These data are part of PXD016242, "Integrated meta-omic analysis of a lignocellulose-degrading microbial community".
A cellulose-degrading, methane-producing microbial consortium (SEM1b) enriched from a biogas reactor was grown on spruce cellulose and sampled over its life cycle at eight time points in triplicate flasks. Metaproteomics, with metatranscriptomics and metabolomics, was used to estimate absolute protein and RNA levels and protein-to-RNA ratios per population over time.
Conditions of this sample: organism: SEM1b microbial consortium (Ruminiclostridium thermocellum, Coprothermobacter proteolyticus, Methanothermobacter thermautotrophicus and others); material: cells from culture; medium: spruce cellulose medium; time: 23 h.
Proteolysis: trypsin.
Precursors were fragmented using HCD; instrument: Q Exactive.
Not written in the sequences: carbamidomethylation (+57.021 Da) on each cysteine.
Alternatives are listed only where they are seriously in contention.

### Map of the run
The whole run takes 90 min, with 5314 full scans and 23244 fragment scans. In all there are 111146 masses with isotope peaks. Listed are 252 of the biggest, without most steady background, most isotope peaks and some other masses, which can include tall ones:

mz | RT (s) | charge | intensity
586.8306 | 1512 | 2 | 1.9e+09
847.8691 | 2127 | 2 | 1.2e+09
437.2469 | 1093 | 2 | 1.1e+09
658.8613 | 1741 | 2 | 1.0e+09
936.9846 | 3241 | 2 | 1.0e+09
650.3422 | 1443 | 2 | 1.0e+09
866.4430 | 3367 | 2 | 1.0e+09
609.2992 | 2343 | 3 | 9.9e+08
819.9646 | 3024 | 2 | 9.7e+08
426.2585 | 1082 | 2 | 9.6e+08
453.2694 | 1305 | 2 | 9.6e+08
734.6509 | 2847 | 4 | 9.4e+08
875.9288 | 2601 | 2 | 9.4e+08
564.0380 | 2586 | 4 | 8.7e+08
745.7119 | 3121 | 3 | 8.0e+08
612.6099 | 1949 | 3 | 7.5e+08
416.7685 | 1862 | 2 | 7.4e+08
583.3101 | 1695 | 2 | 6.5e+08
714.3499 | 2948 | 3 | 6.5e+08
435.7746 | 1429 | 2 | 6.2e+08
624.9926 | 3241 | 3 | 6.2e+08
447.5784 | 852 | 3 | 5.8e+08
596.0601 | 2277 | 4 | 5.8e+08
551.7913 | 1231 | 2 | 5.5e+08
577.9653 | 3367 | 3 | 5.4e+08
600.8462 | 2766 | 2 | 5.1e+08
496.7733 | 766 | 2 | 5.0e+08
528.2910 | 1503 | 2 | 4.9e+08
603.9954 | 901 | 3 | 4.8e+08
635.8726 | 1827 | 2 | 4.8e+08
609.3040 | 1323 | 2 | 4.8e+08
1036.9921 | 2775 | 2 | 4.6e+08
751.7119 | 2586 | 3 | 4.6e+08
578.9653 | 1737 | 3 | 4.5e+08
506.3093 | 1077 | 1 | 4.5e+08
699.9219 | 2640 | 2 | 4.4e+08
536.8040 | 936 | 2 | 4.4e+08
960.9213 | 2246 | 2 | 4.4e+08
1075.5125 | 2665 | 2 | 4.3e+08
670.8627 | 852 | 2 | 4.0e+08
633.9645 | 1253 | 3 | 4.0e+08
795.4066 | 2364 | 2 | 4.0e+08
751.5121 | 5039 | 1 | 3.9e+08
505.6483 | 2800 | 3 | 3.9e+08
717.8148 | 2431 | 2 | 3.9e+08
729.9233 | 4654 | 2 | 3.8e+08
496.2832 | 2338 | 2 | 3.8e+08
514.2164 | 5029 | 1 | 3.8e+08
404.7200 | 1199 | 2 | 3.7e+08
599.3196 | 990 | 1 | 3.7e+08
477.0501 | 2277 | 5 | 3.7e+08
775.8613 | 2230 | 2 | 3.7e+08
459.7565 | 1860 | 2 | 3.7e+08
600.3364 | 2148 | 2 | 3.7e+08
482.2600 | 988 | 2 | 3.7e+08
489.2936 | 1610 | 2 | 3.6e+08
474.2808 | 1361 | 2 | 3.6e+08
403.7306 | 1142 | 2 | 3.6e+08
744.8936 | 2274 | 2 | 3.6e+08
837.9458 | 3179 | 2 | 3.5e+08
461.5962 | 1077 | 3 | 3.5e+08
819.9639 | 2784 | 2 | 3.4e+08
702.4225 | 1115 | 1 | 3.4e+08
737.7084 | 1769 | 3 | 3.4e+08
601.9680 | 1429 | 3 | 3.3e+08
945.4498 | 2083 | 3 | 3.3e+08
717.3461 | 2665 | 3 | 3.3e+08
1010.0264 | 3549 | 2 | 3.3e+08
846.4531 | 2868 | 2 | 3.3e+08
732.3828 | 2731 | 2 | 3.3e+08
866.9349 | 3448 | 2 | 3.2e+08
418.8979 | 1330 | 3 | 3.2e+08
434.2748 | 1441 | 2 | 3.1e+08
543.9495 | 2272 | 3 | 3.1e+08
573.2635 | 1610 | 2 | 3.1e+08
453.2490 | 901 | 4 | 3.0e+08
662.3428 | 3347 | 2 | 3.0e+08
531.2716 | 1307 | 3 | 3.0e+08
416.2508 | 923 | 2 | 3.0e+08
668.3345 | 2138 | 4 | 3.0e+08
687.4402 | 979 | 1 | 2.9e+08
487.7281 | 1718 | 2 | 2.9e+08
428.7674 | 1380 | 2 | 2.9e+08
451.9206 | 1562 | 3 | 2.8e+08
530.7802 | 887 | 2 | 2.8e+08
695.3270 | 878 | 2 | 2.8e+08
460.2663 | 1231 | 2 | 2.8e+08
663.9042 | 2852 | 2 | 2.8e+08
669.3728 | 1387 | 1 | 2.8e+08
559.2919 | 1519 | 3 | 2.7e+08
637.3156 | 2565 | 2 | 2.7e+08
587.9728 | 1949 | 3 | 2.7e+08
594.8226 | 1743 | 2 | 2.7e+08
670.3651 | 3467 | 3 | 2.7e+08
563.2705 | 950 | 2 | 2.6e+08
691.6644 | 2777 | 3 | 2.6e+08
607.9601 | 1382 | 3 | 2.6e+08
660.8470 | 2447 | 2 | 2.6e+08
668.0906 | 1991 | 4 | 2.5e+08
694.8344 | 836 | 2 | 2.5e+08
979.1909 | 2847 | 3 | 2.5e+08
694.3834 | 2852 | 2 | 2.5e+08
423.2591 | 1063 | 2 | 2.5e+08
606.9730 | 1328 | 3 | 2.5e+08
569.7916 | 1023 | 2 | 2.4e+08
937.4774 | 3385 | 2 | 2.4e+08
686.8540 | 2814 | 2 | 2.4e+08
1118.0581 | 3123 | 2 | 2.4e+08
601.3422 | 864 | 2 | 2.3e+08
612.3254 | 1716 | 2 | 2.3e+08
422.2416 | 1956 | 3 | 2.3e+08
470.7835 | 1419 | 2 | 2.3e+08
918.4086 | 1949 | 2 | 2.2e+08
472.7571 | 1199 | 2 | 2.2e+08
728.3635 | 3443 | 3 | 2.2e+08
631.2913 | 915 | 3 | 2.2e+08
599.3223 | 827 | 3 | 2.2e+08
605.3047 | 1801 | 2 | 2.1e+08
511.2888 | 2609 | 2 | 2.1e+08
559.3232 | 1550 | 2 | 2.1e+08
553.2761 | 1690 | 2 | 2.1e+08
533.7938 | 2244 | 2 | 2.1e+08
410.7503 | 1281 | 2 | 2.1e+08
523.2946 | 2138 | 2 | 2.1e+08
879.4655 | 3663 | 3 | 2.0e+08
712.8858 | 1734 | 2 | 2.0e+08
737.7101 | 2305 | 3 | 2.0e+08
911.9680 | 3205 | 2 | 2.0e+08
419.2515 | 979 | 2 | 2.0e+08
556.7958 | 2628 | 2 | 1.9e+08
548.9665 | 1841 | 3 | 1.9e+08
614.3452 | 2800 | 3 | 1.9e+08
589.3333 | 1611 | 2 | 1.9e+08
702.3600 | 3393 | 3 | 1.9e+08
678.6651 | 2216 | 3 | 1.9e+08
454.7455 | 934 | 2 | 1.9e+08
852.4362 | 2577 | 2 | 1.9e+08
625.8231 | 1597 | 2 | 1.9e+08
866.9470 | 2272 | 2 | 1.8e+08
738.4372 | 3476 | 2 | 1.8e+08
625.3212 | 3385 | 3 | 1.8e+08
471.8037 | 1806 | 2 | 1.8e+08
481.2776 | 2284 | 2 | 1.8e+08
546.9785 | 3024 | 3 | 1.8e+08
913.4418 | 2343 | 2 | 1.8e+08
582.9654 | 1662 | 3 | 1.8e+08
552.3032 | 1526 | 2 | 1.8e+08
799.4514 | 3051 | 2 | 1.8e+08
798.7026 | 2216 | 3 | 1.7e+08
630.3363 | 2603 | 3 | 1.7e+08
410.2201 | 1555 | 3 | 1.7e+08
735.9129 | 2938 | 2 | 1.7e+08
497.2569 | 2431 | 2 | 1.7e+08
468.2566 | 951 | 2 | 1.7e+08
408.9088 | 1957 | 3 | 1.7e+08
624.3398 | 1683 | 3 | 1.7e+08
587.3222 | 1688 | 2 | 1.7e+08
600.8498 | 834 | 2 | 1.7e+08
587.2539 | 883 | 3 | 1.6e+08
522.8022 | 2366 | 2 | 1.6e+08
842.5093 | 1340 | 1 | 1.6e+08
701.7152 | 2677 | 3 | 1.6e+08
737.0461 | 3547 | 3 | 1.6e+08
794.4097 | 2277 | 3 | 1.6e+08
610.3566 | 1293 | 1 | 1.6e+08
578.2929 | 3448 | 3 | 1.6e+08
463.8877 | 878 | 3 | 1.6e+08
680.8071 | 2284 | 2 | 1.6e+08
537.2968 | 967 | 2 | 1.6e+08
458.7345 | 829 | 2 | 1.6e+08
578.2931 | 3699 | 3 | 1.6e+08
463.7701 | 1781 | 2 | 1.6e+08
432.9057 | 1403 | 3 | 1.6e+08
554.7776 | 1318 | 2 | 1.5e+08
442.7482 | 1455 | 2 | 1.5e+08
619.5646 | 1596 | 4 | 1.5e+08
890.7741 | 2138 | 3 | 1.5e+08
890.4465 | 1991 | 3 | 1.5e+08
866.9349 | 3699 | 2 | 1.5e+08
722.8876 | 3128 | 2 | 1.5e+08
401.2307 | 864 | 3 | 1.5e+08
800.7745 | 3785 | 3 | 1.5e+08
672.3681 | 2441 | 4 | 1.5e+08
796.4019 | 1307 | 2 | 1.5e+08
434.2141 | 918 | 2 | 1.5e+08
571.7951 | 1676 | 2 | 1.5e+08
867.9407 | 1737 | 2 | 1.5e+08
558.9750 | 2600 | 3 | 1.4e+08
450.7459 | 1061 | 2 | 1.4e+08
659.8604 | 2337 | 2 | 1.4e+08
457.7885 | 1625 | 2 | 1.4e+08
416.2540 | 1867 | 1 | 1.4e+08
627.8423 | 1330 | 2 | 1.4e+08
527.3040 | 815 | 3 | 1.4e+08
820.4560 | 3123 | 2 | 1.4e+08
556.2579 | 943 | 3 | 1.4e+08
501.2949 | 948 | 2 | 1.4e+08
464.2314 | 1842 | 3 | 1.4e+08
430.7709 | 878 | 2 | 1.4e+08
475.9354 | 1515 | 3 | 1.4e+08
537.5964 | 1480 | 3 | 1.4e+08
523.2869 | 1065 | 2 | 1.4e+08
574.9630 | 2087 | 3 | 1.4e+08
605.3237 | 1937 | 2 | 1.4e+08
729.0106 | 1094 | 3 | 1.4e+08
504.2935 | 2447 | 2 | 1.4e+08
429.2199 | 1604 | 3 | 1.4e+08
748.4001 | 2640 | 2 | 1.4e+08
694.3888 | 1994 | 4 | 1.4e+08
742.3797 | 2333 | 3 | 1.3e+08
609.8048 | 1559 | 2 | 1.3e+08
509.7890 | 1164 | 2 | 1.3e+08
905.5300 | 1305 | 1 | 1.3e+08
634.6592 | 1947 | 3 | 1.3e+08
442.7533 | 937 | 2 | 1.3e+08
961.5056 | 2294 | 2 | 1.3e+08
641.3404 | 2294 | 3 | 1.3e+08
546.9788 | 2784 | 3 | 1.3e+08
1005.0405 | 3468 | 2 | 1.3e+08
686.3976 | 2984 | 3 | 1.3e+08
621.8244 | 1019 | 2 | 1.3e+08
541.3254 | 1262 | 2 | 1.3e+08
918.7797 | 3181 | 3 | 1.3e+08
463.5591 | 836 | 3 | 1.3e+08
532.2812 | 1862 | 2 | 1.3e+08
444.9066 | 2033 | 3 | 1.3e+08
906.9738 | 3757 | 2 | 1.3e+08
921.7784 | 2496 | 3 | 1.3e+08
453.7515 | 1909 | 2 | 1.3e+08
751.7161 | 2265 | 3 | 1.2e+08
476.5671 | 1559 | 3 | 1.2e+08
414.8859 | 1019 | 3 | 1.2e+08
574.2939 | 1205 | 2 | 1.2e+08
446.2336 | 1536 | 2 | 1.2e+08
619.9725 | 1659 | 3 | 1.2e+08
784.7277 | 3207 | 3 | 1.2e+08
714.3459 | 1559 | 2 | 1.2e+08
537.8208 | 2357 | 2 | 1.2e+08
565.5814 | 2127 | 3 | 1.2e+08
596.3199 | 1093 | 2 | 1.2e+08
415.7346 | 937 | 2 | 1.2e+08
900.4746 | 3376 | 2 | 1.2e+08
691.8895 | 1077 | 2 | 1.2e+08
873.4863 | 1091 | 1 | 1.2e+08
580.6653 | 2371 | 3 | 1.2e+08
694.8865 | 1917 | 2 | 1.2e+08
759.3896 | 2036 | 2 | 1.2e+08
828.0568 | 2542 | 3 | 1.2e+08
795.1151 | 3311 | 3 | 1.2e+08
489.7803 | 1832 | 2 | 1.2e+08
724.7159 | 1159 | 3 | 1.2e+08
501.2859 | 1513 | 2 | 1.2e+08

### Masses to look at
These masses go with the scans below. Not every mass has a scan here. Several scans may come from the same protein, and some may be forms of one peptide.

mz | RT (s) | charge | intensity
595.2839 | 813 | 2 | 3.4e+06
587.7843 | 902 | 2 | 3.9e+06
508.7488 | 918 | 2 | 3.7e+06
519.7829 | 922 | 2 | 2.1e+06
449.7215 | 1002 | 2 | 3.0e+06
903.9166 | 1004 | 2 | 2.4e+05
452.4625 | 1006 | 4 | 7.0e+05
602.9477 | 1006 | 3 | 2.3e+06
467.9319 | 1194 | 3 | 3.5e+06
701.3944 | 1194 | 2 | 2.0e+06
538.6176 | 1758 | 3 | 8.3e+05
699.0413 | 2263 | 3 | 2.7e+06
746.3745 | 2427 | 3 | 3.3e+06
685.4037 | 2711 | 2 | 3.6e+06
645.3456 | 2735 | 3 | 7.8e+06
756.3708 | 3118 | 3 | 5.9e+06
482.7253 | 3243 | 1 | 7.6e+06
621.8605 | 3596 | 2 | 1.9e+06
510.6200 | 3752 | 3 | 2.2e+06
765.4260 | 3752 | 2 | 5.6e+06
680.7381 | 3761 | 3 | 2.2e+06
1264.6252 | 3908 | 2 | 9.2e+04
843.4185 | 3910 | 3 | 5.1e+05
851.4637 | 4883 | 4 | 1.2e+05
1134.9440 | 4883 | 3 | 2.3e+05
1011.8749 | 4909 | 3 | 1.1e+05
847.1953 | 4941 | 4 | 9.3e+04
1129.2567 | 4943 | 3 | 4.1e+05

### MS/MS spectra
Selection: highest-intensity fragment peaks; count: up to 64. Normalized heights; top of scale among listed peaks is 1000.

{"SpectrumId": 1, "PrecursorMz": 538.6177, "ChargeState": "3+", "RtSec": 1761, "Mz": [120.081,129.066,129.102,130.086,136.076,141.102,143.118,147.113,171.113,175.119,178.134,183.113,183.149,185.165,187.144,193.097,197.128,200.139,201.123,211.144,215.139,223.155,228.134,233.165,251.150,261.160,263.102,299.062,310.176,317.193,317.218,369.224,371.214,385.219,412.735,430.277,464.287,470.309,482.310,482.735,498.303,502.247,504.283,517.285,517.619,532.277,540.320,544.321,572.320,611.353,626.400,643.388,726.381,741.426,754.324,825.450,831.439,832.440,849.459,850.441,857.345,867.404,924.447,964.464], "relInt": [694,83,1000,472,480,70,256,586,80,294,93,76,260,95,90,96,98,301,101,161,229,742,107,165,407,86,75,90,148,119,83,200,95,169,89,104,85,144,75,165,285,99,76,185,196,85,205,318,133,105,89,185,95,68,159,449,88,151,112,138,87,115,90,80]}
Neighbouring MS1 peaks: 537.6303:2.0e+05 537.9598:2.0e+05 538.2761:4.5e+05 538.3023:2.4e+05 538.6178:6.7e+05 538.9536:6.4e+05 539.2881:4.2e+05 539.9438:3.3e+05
Shortlist:
* REVLKDM(+15.99)DFFGIK (99%)
Source protein: Acetate kinase (ackA, O52594, Acetivibrio thermocellus)
Labelled peaks:
120.081: imm(F)
129.102: y1-H2O
130.086: y1-NH3
147.113: y1
317.218: y3
371.214: b6^2
385.219: b3
464.287: y4
470.309: a4
498.303: b4
502.247: b8^2
517.285: precursor-CH4SO^3
517.619: precursor-CH4SO^3+i
611.353: y5
626.400: b5
726.381: y6
741.426: b6
924.447: y8-CH4SO

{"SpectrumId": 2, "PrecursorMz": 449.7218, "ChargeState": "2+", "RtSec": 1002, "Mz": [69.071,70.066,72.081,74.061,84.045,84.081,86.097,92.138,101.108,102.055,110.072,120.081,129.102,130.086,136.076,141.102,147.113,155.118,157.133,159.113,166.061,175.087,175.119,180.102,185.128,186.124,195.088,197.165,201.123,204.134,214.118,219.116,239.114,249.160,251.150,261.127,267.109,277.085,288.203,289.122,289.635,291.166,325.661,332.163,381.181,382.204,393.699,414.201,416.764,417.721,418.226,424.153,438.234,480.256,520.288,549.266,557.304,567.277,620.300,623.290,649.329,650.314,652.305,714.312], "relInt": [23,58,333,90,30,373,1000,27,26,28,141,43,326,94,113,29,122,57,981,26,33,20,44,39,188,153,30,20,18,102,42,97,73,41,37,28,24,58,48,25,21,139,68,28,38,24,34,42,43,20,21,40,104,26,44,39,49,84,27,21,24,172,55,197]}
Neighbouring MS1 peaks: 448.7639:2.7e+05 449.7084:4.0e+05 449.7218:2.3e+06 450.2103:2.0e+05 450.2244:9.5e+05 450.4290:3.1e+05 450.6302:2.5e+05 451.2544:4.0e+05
Shortlist:
* AIM(+15.99)EFSGK (99%)
Source protein: Glutamine synthetase type III-like protein (Cthe_1539, A3DFN7, Acetivibrio thermocellus)
Labelled peaks:
84.045: imm(E-H2O)
84.081: imm(K-NH3)
86.097: imm(L/I)
101.108: imm(K)
102.055: imm(E)
120.081: imm(F)
129.102: y1-H2O
130.086: y1-NH3
147.113: y1
157.133: a2
185.128: b2
186.124: y2-H2O
204.134: y2
261.127: int. IM(+15.99)
277.085: int. M(+15.99)E
291.166: y3
332.163: b3
382.204: y7-CH4SO^2
414.201: y7^2
417.721: precursor-CH4SO^2
418.226: precursor-CH4SO^2+i
424.153: int. M(+15.99)EF
438.234: y4
549.266: y5-H2O
567.277: y5
650.314: y6-CH4SO
714.312: y6

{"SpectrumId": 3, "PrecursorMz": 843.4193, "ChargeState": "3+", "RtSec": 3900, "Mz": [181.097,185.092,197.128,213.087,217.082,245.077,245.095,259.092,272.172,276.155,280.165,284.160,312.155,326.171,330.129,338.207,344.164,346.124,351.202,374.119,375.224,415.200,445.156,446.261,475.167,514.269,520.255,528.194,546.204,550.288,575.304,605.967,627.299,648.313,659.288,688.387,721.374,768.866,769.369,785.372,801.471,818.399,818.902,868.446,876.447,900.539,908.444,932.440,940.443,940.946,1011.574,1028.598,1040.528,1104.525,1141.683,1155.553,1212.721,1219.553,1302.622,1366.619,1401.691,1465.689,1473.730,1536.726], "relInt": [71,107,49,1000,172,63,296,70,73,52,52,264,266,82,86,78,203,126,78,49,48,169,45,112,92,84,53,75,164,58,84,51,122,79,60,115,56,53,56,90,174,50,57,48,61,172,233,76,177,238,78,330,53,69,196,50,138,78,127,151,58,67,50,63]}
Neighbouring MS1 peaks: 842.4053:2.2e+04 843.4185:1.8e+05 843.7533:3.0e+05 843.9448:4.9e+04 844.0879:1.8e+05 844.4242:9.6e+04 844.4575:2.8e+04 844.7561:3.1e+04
Shortlist:
* (-17.03)-QILPDVPM(+15.99)VAVFDTAFHQTM(+15.99)PR (99%)
Source protein: Acetate kinase (ackA, O52594, Acetivibrio thermocellus)
Labelled peaks:
197.128: a2
272.172: y2
338.207: b3
520.255: y4
550.288: b5
648.313: y5
721.374: y6-CH4SO
768.866: y13^2
769.369: y13^2+i
785.372: y6
818.399: y14^2
818.902: y14^2+i
868.446: y7-CH4SO
908.444: y16-CH4SO^2
932.440: y7
940.443: y16^2
940.946: y16^2+i
1040.528: y9-CH4SO
1104.525: y9
1155.553: y10-CH4SO
1219.553: y10
1302.622: y11-CH4SO
1366.619: y11
1401.691: y12-CH4SO
1465.689: y12
1536.726: y13
Another precursor seems to contribute: TDEEAIQVILEAVEK (2+), giving b2 217.082, y2 276.155, b3 346.124, y3 375.224, y4 446.261, b4 475.167, b5 546.204, y5 575.304, b6 659.288, y6 688.387, y7 801.471, y8 900.539, y9 1028.598, y10 1141.683, y11 1212.721

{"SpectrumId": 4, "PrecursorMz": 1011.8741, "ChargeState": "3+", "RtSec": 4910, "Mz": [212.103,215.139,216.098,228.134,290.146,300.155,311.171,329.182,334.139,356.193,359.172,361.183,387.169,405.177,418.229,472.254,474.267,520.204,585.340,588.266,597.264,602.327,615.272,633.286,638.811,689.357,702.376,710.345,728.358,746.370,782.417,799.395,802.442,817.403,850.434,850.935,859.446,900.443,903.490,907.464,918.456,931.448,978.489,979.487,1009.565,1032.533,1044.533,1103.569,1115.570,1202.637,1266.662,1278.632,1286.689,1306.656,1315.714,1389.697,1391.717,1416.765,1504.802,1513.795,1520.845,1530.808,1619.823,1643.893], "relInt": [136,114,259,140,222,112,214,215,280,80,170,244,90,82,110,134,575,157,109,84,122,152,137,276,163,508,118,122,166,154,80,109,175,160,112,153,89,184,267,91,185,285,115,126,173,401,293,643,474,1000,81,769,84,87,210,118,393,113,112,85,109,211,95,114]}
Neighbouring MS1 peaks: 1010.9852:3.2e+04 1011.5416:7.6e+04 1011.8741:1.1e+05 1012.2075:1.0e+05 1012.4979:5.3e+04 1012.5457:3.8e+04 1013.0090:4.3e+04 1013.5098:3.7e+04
Shortlist:
* SVGSSQSIATPNFIINTIVAETLSQIADR as its M+1 isotope (99%)
Source protein: Glutamine synthetase type III-like protein (Cthe_1539, A3DFN7, Acetivibrio thermocellus)
Labelled peaks:
212.103: int. PN
215.139: int. TI
216.098: int. SQ
228.134: int. IN
290.146: y2
300.155: int. VAE
311.171: int. QSI-H2O
329.182: int. QSI
359.172: int. PNF
361.183: y3
472.254: int. PNFI
474.267: y4
585.340: int. PNFII
602.327: y5
615.272: b7-H2O
633.286: b7
689.357: y6
728.358: b8-H2O
746.370: b8
799.395: b9-H2O
802.442: y7
817.403: b9
900.443: b10-H2O
903.490: y8
918.456: b10
1032.533: y9
1103.569: y10
1202.637: y11
1315.714: y12
1389.697: b14
1416.765: y13
1513.795: y14-NH3
1530.808: y14
1643.893: y15

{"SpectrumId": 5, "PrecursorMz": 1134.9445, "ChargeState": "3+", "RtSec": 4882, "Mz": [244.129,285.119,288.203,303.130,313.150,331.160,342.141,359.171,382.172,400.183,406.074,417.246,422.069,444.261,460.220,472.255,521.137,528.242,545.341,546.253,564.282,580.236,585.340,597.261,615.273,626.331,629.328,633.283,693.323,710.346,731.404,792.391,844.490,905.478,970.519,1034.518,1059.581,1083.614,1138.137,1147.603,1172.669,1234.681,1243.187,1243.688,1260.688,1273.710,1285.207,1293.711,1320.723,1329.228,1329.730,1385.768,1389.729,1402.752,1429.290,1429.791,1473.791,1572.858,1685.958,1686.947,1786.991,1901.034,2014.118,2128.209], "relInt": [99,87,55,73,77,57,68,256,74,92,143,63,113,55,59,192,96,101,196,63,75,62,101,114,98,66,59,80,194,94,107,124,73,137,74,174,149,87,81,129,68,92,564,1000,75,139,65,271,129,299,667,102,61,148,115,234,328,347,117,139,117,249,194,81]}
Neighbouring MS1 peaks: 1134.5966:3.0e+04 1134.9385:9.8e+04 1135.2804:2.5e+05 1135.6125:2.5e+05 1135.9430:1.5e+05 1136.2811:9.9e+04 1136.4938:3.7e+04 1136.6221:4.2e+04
Shortlist:
* SVGSSQSIATPNFIINTIVAETLSQIADRLEK (99%)
Source protein: Glutamine synthetase type III-like protein (Cthe_1539, A3DFN7, Acetivibrio thermocellus)
Labelled peaks:
244.129: b3
285.119: int. SSQ-H2O
303.130: int. SSQ
313.150: b4-H2O
331.160: b4
359.171: int. PNF
400.183: b5-H2O
460.220: int. TPNF
472.255: int. PNFI
528.242: b6-H2O
545.341: y4
546.253: b6
585.340: int. PNFII
615.273: b7-H2O
633.283: b7
731.404: y6
844.490: y7
1059.581: y9
1172.669: y10
1234.681: y22-NH3^2
1243.187: y22^2
1243.688: y22^2+i
1273.710: y11
1285.207: y23-NH3^2
1293.711: y23^2
1320.723: y24-NH3^2
1329.228: y24^2
1329.730: y24^2+i
1385.768: y25^2
1402.752: y12
1429.290: y26^2
1429.791: y26^2+i
1473.791: y13
1572.858: y14
1786.991: y16
1901.034: y17
2014.118: y18
Another precursor seems to contribute: CDM(+15.99)VDDEELLELVEM(+15.99)EIR (2+), giving y2 288.203, y3 417.246, y4 564.282, y5 693.323, y6 792.391, y7 905.478, y8 1034.518, y9 1147.603, y10 1260.688, y11 1389.729

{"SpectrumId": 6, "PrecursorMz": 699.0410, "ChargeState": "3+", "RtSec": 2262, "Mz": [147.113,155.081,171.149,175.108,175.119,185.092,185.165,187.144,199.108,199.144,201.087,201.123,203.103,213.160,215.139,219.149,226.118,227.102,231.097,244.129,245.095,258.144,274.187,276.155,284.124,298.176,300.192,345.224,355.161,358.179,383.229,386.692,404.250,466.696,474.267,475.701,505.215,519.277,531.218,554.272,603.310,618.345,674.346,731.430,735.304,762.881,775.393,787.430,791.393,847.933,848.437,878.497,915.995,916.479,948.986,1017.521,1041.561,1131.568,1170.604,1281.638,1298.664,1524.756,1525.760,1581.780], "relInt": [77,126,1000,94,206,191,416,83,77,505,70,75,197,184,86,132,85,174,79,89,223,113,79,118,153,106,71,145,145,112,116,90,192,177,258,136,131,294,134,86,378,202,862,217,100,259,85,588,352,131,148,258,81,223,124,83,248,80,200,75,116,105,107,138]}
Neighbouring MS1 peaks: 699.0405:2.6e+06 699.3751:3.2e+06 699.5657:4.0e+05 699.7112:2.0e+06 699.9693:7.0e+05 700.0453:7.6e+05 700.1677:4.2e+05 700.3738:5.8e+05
Shortlist:
* VVTTLGPEQEYFLVDKEK (99%)
Source protein: Glutamine synthetase type III-like protein (Cthe_1539, A3DFN7, Acetivibrio thermocellus)
Labelled peaks:
147.113: y1
155.081: int. GP
171.149: a2
175.108: int. TT-CO
185.092: int. TT-H2O
185.165: int. LV-CO
187.144: int. TL-CO
199.108: int. PE-CO
199.144: b2
201.123: int. VT
203.103: int. TT
213.160: int. LV
215.139: int. TL
227.102: int. PE
244.129: int. DK
258.144: y2-H2O
276.155: y2
284.124: int. GPE
300.192: b3
355.161: int. PEQ
383.229: b4-H2O
404.250: y3
519.277: y4
618.345: y5
731.430: y6
762.881: y12^2
791.393: y13^2
847.933: y14^2
848.437: y14^2+i
878.497: y7
948.986: y16^2
1041.561: y8
1170.604: y9
1281.638: y10-NH3
1298.664: y10
1524.756: y12
1525.760: y12+i
1581.780: y13

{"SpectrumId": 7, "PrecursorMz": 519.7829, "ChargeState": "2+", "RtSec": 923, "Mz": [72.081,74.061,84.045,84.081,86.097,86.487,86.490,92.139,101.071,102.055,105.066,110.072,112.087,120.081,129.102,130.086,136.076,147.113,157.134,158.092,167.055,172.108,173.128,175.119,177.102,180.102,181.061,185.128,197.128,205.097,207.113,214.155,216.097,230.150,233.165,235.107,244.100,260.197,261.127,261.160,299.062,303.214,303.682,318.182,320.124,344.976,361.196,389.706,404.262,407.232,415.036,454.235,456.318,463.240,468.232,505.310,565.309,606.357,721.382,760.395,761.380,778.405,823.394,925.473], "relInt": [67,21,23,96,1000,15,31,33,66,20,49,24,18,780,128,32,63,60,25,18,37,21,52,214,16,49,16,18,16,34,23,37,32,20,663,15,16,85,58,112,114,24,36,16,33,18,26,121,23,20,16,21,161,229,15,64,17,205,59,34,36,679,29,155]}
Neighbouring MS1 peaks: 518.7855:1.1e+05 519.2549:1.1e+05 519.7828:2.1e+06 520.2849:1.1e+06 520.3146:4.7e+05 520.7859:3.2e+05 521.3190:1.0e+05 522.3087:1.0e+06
Shortlist:
* LFGDTTTKR (99%)
Source protein: Glutamine synthetase type III-like protein (Cthe_1539, A3DFN7, Acetivibrio thermocellus)
Labelled peaks:
74.061: imm(T)
84.081: imm(K-NH3)
86.097: imm(L/I)
112.087: imm(R-NH3)
120.081: imm(F)
158.092: y1-NH3
175.119: y1
177.102: int. FG-CO
205.097: int. FG
230.150: int. TK
233.165: a2
261.160: b2
303.214: y2
303.682: y5^2
318.182: b3
320.124: int. FGD
361.196: y6^2
389.706: y7^2
404.262: y3
454.235: y8-H2O^2
463.240: y8^2
505.310: y4
606.357: y5
721.382: y6
760.395: y7-H2O
761.380: y7-NH3
778.405: y7
925.473: y8

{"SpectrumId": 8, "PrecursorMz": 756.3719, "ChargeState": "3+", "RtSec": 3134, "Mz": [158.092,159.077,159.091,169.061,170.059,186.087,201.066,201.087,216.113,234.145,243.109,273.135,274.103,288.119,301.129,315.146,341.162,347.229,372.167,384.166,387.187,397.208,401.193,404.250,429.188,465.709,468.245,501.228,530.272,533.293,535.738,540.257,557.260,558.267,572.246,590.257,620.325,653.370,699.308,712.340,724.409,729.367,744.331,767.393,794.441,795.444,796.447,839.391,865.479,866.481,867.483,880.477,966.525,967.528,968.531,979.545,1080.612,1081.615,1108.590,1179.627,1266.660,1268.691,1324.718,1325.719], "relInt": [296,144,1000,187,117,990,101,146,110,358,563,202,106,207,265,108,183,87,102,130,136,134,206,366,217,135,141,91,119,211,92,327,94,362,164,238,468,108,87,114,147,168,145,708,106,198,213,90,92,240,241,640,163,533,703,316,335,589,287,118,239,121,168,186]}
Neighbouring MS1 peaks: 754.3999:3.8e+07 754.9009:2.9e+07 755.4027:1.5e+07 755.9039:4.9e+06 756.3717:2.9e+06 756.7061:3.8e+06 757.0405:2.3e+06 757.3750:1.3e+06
Shortlist: none found

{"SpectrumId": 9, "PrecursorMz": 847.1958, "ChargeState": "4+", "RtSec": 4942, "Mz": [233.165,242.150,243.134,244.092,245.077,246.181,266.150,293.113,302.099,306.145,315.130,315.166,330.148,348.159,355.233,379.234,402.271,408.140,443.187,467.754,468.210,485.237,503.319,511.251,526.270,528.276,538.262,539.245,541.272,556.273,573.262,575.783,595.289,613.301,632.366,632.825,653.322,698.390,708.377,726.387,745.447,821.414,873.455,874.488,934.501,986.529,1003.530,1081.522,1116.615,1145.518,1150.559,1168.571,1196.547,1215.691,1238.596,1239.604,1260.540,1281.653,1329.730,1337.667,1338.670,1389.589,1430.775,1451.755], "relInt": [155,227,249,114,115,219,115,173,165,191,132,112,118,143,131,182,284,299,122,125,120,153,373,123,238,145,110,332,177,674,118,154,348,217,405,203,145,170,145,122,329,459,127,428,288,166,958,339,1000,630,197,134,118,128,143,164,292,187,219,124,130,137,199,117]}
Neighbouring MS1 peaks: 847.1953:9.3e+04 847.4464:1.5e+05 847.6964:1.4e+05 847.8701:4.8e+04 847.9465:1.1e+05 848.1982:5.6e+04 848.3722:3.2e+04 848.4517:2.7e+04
Shortlist:
* LGANEAPPAIM(+15.99)SIFLGDELTNVIEEIETGVVK (99%)
Source protein: Glutamine synthetase type III-like protein (Cthe_1539, A3DFN7, Acetivibrio thermocellus)
Labelled peaks:
242.150: b3
243.134: int. EL
244.092: int. NE
245.077: int. DE
246.181: y2
266.150: int. APP
302.099: int. GDE
315.130: int. ANE
315.166: int. TNV
330.148: int. IM(+15.99)S-H2O
348.159: int. IM(+15.99)S
379.234: int. PPAI
402.271: y4
468.210: b5-NH3
485.237: b5
503.319: y5
526.270: int. PPAIM(+15.99)
528.276: a6
538.262: b6-H2O
539.245: b6-NH3
556.273: b6
613.301: int. PPAIM(+15.99)S
632.366: y6
653.322: b7
745.447: y7
821.414: b9
874.488: y8
934.501: b10
1003.530: y9
1081.522: b11
1116.615: y10
1150.559: b12-H2O
1168.571: b12
1215.691: y11
1281.653: b13
1329.730: y12
1430.775: y13
Another precursor seems to contribute: AAYEDPYFEDSLM(+15.99)K (2+), giving b3 306.145, y9 1145.518, y10 1260.540, y11 1389.589

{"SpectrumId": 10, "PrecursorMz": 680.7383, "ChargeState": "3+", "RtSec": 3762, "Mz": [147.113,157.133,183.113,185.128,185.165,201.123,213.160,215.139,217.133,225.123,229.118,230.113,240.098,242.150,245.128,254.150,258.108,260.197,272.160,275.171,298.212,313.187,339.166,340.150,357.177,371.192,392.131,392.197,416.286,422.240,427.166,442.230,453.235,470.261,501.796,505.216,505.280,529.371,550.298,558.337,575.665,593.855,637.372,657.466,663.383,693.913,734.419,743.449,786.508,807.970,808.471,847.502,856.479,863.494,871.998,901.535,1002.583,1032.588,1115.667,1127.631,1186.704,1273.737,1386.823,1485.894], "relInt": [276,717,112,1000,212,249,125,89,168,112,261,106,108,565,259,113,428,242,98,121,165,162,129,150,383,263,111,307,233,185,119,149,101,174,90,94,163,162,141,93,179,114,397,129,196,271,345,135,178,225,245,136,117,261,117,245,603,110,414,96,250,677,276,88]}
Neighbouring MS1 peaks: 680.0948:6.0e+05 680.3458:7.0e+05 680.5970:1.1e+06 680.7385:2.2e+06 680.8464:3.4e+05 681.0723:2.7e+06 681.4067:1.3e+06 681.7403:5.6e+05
Shortlist:
* LAIQEVISALTDEKIGVIK (99%)
Source protein: Acetate kinase (ackA, O52594, Acetivibrio thermocellus)
Labelled peaks:
147.113: y1
157.133: a2
183.113: int. IS-H2O
185.128: b2
185.165: int. VI-CO
201.123: int. IS
213.160: int. VI
215.139: int. LT
229.118: int. EV
230.113: int. QE-CO
240.098: int. QE-H2O
242.150: int. IQ
254.150: int. ISA-H2O
258.108: int. QE
260.197: y2
272.160: int. ISA
298.212: b3
313.187: int. AIQ
339.166: int. QEV-H2O
357.177: int. QEV
371.192: int. IQE
416.286: y4
442.230: int. AIQE
470.261: int. IQEV
501.796: y9^2
529.371: y5
558.337: y10^2
593.855: y11^2
637.372: y12^2
657.466: y6
693.913: y13^2
743.449: y14^2
786.508: y7
807.970: y15^2
808.471: y15^2+i
871.998: y16^2
901.535: y8
1002.583: y9
1115.667: y10
1186.704: y11
1273.737: y12
1386.823: y13
1485.894: y14

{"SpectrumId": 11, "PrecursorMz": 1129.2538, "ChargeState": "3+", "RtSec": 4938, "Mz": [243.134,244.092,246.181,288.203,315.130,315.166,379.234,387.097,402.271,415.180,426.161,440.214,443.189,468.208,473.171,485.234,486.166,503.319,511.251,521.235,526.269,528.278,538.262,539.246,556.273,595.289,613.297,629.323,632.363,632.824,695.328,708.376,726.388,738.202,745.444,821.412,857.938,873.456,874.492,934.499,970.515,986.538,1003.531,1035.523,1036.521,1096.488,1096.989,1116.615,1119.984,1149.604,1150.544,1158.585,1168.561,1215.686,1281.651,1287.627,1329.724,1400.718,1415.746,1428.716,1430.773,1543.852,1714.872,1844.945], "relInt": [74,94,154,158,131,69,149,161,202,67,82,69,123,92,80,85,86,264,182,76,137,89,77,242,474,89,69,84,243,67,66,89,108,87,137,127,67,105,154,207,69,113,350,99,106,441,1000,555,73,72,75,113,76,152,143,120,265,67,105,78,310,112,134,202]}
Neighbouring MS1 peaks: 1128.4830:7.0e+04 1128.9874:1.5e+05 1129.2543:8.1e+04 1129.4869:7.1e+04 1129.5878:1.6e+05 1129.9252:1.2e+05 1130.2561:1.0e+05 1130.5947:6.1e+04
Same neutral mass as scan 9, in a different charge state and at about the same time. Shared peaks include that scan's y6, y7, y8, y9, y10, y11, y12 and y13.
Shortlist:
* LGANEAPPAIM(+15.99)SIFLGDELTNVIEEIETGVVK (99%)
Source protein: Glutamine synthetase type III-like protein (Cthe_1539, A3DFN7, Acetivibrio thermocellus)
Labelled peaks:
243.134: int. EL
244.092: int. NE
246.181: y2
315.130: int. ANE
315.166: int. TNV
379.234: int. PPAI
402.271: y4
415.180: int. LGDE
468.208: b5-NH3
485.234: b5
503.319: y5
526.269: int. PPAIM(+15.99)
528.278: a6
538.262: b6-H2O
539.246: b6-NH3
556.273: b6
613.297: int. PPAIM(+15.99)S
632.363: y6
745.444: y7
821.412: b9
874.492: y8
934.499: b10
970.515: y18-H2O^2
1003.531: y9
1116.615: y10
1150.544: b12-H2O
1168.561: b12
1215.686: y11
1281.651: b13
1329.724: y12
1400.718: a14
1415.746: y26^2
1428.716: b14
1430.773: y13
1543.852: y14
1844.945: y17

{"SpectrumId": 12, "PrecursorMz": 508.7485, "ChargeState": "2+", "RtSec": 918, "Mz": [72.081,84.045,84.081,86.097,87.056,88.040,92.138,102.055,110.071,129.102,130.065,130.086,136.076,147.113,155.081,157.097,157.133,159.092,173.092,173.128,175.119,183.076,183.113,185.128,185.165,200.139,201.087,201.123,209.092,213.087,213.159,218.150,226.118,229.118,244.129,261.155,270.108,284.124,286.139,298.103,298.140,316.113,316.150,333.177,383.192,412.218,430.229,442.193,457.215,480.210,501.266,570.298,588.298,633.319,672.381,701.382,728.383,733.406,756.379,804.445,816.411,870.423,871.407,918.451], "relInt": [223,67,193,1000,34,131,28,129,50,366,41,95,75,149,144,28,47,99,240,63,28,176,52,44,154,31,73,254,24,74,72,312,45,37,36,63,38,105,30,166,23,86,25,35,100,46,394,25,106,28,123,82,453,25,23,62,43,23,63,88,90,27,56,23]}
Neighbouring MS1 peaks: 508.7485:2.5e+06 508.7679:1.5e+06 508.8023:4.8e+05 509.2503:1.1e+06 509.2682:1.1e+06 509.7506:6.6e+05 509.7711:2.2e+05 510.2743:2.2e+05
Shortlist:
* EADISAPDAK (99%)
Source protein: Acetate kinase (ackA, O52594, Acetivibrio thermocellus)
Labelled peaks:
84.045: imm(E-H2O)
84.081: imm(K-NH3)
86.097: imm(L/I)
88.040: imm(D)
102.055: a1
129.102: y1-H2O
130.086: y1-NH3
147.113: y1
173.092: a2
183.076: b2-H2O
200.139: y2-H2O
201.087: b2
201.123: y2-NH3
213.087: int. PD
218.150: y2
229.118: int. DI
284.124: int. APD
286.139: y6-NH3^2
298.103: b3-H2O
316.113: b3
316.150: y3-NH3
333.177: y3
412.218: y4-H2O
430.229: y4
501.266: y5
588.298: y6
701.382: y7
816.411: y8
870.423: y9-NH3

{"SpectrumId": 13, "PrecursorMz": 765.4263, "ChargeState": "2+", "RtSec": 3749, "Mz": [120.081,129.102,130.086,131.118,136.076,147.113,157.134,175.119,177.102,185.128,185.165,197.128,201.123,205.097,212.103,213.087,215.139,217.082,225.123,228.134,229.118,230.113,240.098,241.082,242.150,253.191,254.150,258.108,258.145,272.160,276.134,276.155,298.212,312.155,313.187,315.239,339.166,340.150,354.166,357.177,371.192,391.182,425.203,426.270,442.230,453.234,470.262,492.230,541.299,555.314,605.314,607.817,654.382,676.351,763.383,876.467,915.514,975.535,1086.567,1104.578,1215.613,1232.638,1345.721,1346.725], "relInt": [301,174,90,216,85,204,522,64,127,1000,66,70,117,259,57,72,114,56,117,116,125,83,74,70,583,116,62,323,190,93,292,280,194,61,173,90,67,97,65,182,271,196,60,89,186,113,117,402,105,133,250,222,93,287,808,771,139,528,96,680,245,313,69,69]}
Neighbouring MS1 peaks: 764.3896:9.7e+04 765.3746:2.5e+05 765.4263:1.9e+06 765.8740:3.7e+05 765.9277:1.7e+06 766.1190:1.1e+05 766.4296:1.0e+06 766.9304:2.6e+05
Compared with scan 10, the neutral mass is about 510.36 Da lighter. The peaks in common include that scan's b2, b3 and y1. Shifted by that mass: scan 10's y7 to 276.155 (y2 here), y8 to 391.182 (y3 here), y9 to 492.230 (y4 here), y10 to 605.314 (y5 here), y11 to 676.351 (y6 here).
Shortlist:
* LAIQEVISALTDEK (99%)
Source protein: Acetate kinase (ackA, O52594, Acetivibrio thermocellus)
Labelled peaks:
129.102: y1-H2O
130.086: y1-NH3
147.113: y1
157.134: a2
185.128: b2
197.128: int. LT-H2O
201.123: int. IS
215.139: int. LT
217.082: int. TD
229.118: int. EV
230.113: int. QE-CO
240.098: int. QE-H2O
242.150: int. IQ
254.150: int. ISA-H2O
258.108: int. QE
258.145: y2-H2O
272.160: int. ISA
276.155: y2
298.212: b3
313.187: int. AIQ
339.166: int. QEV-H2O
357.177: int. QEV
371.192: int. IQE
391.182: y3
426.270: b4
442.230: int. AIQE
470.262: int. IQEV
492.230: y4
555.314: b5
605.314: y5
607.817: y11-H2O^2
654.382: b6
676.351: y6
763.383: y7
876.467: y8
975.535: y9
1086.567: y10-H2O
1104.578: y10
1215.613: y11-NH3
1232.638: y11
1345.721: y12
1346.725: y12+i

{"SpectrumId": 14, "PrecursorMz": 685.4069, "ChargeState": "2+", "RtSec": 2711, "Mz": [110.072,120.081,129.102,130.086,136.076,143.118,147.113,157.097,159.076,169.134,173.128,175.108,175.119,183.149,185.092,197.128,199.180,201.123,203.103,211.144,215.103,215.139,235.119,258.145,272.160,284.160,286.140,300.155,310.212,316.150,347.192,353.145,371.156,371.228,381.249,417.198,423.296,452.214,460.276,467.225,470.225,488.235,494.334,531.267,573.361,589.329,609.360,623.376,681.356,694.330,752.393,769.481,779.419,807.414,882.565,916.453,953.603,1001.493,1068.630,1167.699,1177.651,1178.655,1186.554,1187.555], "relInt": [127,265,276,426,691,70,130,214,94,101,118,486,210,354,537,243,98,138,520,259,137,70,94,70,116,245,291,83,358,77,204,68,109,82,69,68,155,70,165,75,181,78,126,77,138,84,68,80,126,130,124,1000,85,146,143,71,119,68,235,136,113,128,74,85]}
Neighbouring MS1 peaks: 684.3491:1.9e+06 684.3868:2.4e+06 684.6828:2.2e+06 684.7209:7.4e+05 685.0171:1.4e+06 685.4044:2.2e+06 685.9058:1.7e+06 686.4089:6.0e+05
Shortlist:
* TTVDAIPVLLAEK (90%)
Source protein: Glutamine synthetase type III-like protein (Cthe_1539, A3DFN7, Acetivibrio thermocellus)
Labelled peaks:
129.102: y1-H2O
130.086: y1-NH3
147.113: y1
169.134: int. PV-CO
173.128: int. TV-CO
175.108: a2
183.149: int. IP-CO
185.092: b2-H2O
197.128: int. PV
201.123: int. TV
203.103: b2
211.144: int. IP
215.103: int. VD
258.145: y2-H2O
284.160: b3-H2O
286.140: int. VDA
300.155: int. DAI
310.212: int. IPV
316.150: int. TVD
347.192: y3
381.249: int. AIPV
417.198: b4
423.296: int. IPVL
460.276: y4
470.225: b5-H2O
488.235: b5
494.334: int. PVLLA
573.361: y5
623.376: int. PVLLAE
769.481: y7
882.565: y8
953.603: y9
1068.630: y10
1167.699: y11
Another precursor seems to contribute: RGYPGYLYTDLATIYER (3+), giving y1 175.119, y3 467.225, b5 531.267, y5 681.356, b6 694.330, y6 752.393, b7 807.414, b10 1186.554

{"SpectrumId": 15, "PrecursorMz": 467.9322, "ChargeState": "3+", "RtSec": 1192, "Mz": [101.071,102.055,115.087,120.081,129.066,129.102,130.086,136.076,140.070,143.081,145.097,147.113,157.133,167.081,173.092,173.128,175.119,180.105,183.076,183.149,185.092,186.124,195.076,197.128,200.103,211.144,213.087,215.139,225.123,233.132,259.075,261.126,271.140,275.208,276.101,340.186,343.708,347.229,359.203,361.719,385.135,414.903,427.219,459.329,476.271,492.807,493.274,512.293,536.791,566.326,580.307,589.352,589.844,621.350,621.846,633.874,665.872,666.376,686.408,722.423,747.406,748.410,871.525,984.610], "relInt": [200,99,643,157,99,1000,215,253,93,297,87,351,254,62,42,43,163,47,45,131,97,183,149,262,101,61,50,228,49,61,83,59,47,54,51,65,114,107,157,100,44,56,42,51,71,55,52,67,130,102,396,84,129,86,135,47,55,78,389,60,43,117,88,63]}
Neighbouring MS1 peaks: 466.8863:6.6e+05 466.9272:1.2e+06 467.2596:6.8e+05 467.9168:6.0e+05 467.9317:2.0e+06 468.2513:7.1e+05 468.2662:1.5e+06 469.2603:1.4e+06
Shortlist:
* AAQM(+15.99)LGKPIESLK (99%)
Source protein: Acetate kinase (ackA, O52594, Acetivibrio thermocellus)
Labelled peaks:
101.071: imm(Q)
102.055: imm(E)
115.087: a2
129.102: y1-H2O
130.086: y1-NH3
143.081: b2
147.113: y1
271.140: b3
340.186: int. PIE
343.708: y6^2
347.229: y3
427.219: int. PIES
476.271: y4
492.807: y9^2
566.326: y10^2
589.352: y5
621.350: y11-H2O^2
621.846: y11-NH3^2
633.874: y12-CH4SO^2
665.872: y12^2
666.376: y12^2+i
686.408: y6
871.525: y8
984.610: y9

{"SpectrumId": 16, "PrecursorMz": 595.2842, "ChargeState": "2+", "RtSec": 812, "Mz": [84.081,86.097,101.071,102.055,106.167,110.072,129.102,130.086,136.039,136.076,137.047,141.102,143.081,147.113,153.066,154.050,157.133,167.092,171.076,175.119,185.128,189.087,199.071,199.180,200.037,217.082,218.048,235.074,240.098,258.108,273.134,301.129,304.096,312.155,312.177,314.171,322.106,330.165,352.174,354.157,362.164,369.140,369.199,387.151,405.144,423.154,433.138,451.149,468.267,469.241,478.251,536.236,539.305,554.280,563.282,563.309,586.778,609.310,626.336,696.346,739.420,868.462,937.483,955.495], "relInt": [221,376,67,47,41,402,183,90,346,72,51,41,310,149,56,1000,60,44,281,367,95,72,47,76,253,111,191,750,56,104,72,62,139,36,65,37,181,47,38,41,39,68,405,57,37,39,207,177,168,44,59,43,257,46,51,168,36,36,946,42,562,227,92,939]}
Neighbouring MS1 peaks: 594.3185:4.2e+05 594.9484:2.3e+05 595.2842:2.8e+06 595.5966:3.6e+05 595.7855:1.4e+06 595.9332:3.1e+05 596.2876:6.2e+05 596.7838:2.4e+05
Shortlist:
* SM(+15.99)SEISAVGHR (99%)
Source protein: Acetate kinase (ackA, O52594, Acetivibrio thermocellus)
Labelled peaks:
86.097: imm(L/I)
102.055: imm(E)
110.072: imm(H)
171.076: b2-CH4SO
175.119: y1
189.087: int. SE-CO
199.071: int. SE-H2O
217.082: int. SE
235.074: b2
258.108: b3-CH4SO
304.096: b3-H2O
312.155: int. SEI-H2O
312.177: y2
322.106: b3
330.165: int. SEI
352.174: y3-NH3
369.199: y3
387.151: b4-CH4SO
423.154: a4
433.138: b4-H2O
451.149: b4
468.267: y4
469.241: y9-H2O^2
478.251: y9^2
539.305: y5
563.282: precursor-CH4SO^2
609.310: y6-NH3
626.336: y6
739.420: y7
868.462: y8
937.483: y9-H2O
955.495: y9

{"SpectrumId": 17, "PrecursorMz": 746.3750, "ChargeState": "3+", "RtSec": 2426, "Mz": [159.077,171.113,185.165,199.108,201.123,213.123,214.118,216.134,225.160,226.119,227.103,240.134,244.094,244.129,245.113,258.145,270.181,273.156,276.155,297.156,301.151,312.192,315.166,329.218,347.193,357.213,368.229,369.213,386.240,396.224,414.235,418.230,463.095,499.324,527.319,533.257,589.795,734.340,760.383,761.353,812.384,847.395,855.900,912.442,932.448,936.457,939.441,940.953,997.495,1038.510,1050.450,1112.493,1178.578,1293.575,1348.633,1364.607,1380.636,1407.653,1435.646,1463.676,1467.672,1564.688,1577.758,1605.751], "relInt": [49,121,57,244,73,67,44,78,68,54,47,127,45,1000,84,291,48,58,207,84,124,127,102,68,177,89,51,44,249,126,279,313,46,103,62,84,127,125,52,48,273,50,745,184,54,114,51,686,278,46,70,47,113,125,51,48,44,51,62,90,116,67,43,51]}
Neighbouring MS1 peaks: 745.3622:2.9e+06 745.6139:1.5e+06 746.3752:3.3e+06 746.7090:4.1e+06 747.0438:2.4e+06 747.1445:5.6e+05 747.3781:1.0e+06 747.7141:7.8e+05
Shortlist:
* SGVLGISGVSSDFRDVQDAAEK (99%)
Source protein: Acetate kinase (ackA, O52594, Acetivibrio thermocellus)
Labelled peaks:
171.113: int. LG
201.123: int. IS
216.134: a3
226.119: b3-H2O
244.094: int. QD
244.129: b3
258.145: y2-H2O
270.181: int. GVL
276.155: y2
315.166: int. GISG
329.218: a4
347.193: y3
357.213: b4
386.240: a5
396.224: b5-H2O
414.235: b5
418.230: y4
499.324: a6
527.319: b6
533.257: y5
589.795: y10^2
734.340: y13^2
760.383: y7
812.384: y15^2
847.395: y16-NH3^2
855.900: y16^2
912.442: y17^2
932.448: y18-NH3^2
940.953: y18^2
997.495: y19^2
1038.510: y20-NH3^2
1178.578: y10
1380.636: y12
1467.672: y13
1605.751: y15-H2O

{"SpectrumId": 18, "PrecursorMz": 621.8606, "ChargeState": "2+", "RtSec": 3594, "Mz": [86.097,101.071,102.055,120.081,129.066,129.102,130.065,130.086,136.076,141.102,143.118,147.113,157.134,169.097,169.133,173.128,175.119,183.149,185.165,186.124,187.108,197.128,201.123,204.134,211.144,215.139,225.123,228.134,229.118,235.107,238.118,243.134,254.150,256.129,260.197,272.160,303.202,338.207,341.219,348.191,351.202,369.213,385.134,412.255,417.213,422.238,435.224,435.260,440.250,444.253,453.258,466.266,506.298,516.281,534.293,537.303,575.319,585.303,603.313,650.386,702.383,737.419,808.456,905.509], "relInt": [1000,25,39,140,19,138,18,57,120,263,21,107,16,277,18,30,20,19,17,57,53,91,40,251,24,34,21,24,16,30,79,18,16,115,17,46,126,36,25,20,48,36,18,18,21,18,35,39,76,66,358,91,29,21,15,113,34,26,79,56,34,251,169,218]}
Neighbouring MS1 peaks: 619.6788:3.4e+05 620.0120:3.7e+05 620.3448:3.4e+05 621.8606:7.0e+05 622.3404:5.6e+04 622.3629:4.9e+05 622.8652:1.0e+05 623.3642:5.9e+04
Shortlist:
* (-17.03)-QILPASLAYVGK (99%)
Source protein: Glutamine synthetase type III-like protein (Cthe_1539, A3DFN7, Acetivibrio thermocellus)
Labelled peaks:
86.097: imm(L/I)
101.071: imm(Q)
129.102: y1-H2O
130.086: y1-NH3
136.076: imm(Y)
141.102: int. PA-CO
147.113: y1
169.097: int. PA
173.128: int. SL-CO
183.149: int. LP-CO
186.124: y2-H2O
187.108: y2-NH3
197.128: a2
201.123: int. SL
204.134: y2
211.144: int. LP
225.123: b2
235.107: int. AY
238.118: int. PAS-H2O
254.150: int. ASL-H2O
256.129: int. PAS
272.160: int. ASL
303.202: y3
338.207: b3
348.191: int. LAY
369.213: y7^2
435.224: int. SLAY
435.260: b4
440.250: int. PASLA
444.253: y9-H2O^2
453.258: y9^2
466.266: y4
506.298: b5
537.303: y5
575.319: b6-H2O
603.313: int. PASLAY
650.386: y6
737.419: y7
808.456: y8
905.509: y9

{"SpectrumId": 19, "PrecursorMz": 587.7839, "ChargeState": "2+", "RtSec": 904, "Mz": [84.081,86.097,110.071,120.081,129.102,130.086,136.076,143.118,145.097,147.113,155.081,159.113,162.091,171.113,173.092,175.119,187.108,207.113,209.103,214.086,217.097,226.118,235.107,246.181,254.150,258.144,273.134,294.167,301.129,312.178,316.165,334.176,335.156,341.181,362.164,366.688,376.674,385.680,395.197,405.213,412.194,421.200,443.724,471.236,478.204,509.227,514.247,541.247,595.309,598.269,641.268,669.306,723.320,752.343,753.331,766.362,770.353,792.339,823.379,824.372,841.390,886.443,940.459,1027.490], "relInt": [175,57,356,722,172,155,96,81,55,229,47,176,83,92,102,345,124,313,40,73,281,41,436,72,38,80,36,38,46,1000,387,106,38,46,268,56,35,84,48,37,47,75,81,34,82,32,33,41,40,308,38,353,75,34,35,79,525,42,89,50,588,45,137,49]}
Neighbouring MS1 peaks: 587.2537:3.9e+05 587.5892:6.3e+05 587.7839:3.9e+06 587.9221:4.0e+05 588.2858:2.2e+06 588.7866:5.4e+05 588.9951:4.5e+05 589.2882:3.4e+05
Shortlist:
* FSVATAGNDHR (99%)
Source protein: Glutamine synthetase type III-like protein (Cthe_1539, A3DFN7, Acetivibrio thermocellus)
Labelled peaks:
110.071: imm(H)
120.081: imm(F)
143.118: int. VA-CO
145.097: int. AT-CO
155.081: int. AT-H2O
159.113: int. SV-CO
171.113: int. VA
173.092: int. AT
175.119: y1
187.108: int. SV
207.113: a2
217.097: b2-H2O
235.107: b2
258.144: int. SVA
294.167: y2-H2O
312.178: y2
316.165: b3-H2O
334.176: b3
335.156: y6^2
376.674: y7-H2O^2
385.680: y7^2
405.213: b4
412.194: y8-H2O^2
421.200: y8^2
514.247: y10^2
541.247: y4
598.269: y5
669.306: y6
752.343: y7-H2O
753.331: y7-NH3
770.353: y7
823.379: y8-H2O
824.372: y8-NH3
841.390: y8
940.459: y9
1027.490: y10

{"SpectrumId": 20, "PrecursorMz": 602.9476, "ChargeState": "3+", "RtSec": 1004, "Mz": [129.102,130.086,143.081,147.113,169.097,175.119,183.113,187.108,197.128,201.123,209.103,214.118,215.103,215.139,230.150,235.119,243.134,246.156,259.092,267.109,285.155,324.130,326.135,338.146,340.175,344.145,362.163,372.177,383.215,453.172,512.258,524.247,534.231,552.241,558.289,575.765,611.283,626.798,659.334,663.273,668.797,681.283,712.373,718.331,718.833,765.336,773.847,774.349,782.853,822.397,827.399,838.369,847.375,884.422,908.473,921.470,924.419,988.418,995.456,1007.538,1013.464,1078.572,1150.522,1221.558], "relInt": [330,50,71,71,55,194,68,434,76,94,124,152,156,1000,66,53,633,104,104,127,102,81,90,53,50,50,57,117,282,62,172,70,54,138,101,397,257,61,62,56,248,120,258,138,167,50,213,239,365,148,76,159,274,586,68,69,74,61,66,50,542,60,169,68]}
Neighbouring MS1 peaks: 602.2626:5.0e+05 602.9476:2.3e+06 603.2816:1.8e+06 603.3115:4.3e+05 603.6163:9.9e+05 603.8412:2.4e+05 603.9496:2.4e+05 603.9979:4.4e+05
Shortlist:
* LEEVDAHEGDSLEHAR (99%)
Source protein: Glutamine synthetase type III-like protein (Cthe_1539, A3DFN7, Acetivibrio thermocellus)
Labelled peaks:
175.119: y1
183.113: int. SL-H2O
187.108: int. VD-CO
201.123: int. SL
209.103: int. AH
215.103: int. VD
215.139: a2
243.134: b2
246.156: y2
259.092: int. EE
267.109: int. HE
324.130: int. DAH
326.135: int. EVD-H2O
338.146: int. AHE
344.145: int. EVD
372.177: b3
383.215: y3
453.172: int. DAHE
512.258: y4
575.765: y10^2
611.283: y11^2
668.797: y12^2
712.373: y6
718.331: y13^2
718.833: y13^2+i
773.847: y14-H2O^2
774.349: y14-H2O^2+i
782.853: y14^2
827.399: y7
838.369: y15-H2O^2
847.375: y15^2
884.422: y8
995.456: y9-H2O
1013.464: y9
1150.522: y10
1221.558: y11
Another precursor seems to contribute: AAAAVYTPEGQK (2+), giving b2 143.081, y1 147.113, b3 214.118, b4 285.155, y5 558.289, y6 659.334, y7 822.397, y8 921.470

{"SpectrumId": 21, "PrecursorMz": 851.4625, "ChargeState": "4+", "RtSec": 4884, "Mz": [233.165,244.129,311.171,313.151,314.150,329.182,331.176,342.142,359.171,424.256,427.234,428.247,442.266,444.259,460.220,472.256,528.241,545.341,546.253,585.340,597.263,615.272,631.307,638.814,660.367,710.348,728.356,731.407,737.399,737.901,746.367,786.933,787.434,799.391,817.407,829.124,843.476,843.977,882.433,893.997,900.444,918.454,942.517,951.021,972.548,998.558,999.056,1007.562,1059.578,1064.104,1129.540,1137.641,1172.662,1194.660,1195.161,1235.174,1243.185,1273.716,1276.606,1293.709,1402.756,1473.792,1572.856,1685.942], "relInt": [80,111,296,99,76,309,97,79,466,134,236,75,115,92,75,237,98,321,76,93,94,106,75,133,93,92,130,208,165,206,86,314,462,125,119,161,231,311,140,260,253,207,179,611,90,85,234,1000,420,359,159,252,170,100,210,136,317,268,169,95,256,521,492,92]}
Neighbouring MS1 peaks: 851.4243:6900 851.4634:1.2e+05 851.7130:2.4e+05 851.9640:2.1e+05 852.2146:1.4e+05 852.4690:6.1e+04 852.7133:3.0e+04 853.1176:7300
Same neutral mass as scan 5, in a different charge state and at about the same time. Recurring here: scan 5's y9, y10, y11, y12, y13, y14, y22^2 and y23^2.
Shortlist:
* SVGSSQSIATPNFIINTIVAETLSQIADRLEK (99%)
Source protein: Glutamine synthetase type III-like protein (Cthe_1539, A3DFN7, Acetivibrio thermocellus)
Labelled peaks:
244.129: b3
311.171: int. QSI-H2O
313.151: b4-H2O
329.182: int. QSI
359.171: int. PNF
428.247: int. NTIV
442.266: int. IINT
460.220: int. TPNF
472.256: int. PNFI
528.241: b6-H2O
545.341: y4
546.253: b6
585.340: int. PNFII
615.272: b7-H2O
660.367: y5
728.356: b8-H2O
731.407: y6
737.399: y13^2
737.901: y13^2+i
746.367: b8
786.933: y14^2
787.434: y14^2+i
799.391: b9-H2O
817.407: b9
829.124: y22^3
843.476: y15^2
843.977: y15^2+i
893.997: y16^2
900.444: b10-H2O
918.454: b10
951.021: y17^2
972.548: y8
998.558: y18-H2O^2
999.056: y18-NH3^2
1007.562: y18^2
1059.578: y9
1064.104: y19^2
1129.540: b12
1137.641: y20^2
1172.662: y10
1194.660: y21^2
1195.161: y21^2+i
1243.185: y22^2
1273.716: y11
1276.606: b13
1293.709: y23^2
1402.756: y12
1473.792: y13
1572.856: y14
1685.942: y15

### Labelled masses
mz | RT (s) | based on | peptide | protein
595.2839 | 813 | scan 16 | SM(+15.99)SEISAVGHR | ackA
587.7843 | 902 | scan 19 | FSVATAGNDHR | Glutamine synthetase type III-like protein (A3DFN7)
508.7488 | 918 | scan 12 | EADISAPDAK | ackA
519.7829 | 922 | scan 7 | LFGDTTTKR | Glutamine synthetase type III-like protein (A3DFN7)
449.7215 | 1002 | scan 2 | AIM(+15.99)EFSGK | Glutamine synthetase type III-like protein (A3DFN7)
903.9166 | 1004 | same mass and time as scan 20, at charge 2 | LEEVDAHEGDSLEHAR | Glutamine synthetase type III-like protein (A3DFN7)
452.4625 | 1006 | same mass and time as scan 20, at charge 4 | LEEVDAHEGDSLEHAR | Glutamine synthetase type III-like protein (A3DFN7)
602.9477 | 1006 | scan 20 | LEEVDAHEGDSLEHAR | Glutamine synthetase type III-like protein (A3DFN7)
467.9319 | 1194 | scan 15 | AAQM(+15.99)LGKPIESLK | ackA
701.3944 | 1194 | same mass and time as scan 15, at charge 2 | AAQM(+15.99)LGKPIESLK | ackA
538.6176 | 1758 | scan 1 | REVLKDM(+15.99)DFFGIK | ackA
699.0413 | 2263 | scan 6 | VVTTLGPEQEYFLVDKEK | Glutamine synthetase type III-like protein (A3DFN7)
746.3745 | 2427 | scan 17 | SGVLGISGVSSDFRDVQDAAEK | ackA
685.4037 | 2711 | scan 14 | TTVDAIPVLLAEK | Glutamine synthetase type III-like protein (A3DFN7)
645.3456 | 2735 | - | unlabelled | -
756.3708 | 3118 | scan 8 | unlabelled | -
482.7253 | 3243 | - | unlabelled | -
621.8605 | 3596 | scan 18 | (-17.03)-QILPASLAYVGK | Glutamine synthetase type III-like protein (A3DFN7)
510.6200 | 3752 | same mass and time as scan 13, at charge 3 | LAIQEVISALTDEK | ackA
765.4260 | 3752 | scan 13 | LAIQEVISALTDEK | ackA
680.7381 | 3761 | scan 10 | LAIQEVISALTDEKIGVIK | ackA
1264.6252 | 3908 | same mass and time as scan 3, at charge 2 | (-17.03)-QILPDVPM(+15.99)VAVFDTAFHQTM(+15.99)PR | ackA
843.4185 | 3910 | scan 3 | (-17.03)-QILPDVPM(+15.99)VAVFDTAFHQTM(+15.99)PR | ackA
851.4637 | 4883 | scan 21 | SVGSSQSIATPNFIINTIVAETLSQIADRLEK | Glutamine synthetase type III-like protein (A3DFN7)
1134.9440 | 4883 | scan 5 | SVGSSQSIATPNFIINTIVAETLSQIADRLEK | Glutamine synthetase type III-like protein (A3DFN7)
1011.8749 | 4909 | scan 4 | SVGSSQSIATPNFIINTIVAETLSQIADR as its M+1 isotope | Glutamine synthetase type III-like protein (A3DFN7)
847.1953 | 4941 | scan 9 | LGANEAPPAIM(+15.99)SIFLGDELTNVIEEIETGVVK | Glutamine synthetase type III-like protein (A3DFN7)
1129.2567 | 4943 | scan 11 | LGANEAPPAIM(+15.99)SIFLGDELTNVIEEIETGVVK | Glutamine synthetase type III-like protein (A3DFN7)

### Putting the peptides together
- Scans 1, 3, 10, 12, 13, 15, 16 and 17: 8 peptides of Acetate kinase (ackA, O52594, Acetivibrio thermocellus). These scans cover residues 62-91, 136-157, 191-203, 272-293, 341-353 and 365-374 of its 399 residues.
- Scans 2, 4, 5, 6, 7, 9, 11, 14, 18, 19, 20 and 21: 10 peptides of Glutamine synthetase type III-like protein (Cthe_1539, A3DFN7, Acetivibrio thermocellus). These scans cover residues 96-103, 182-208, 371-413, 455-486, 533-545, 590-601 and 644-659 of its 701 residues.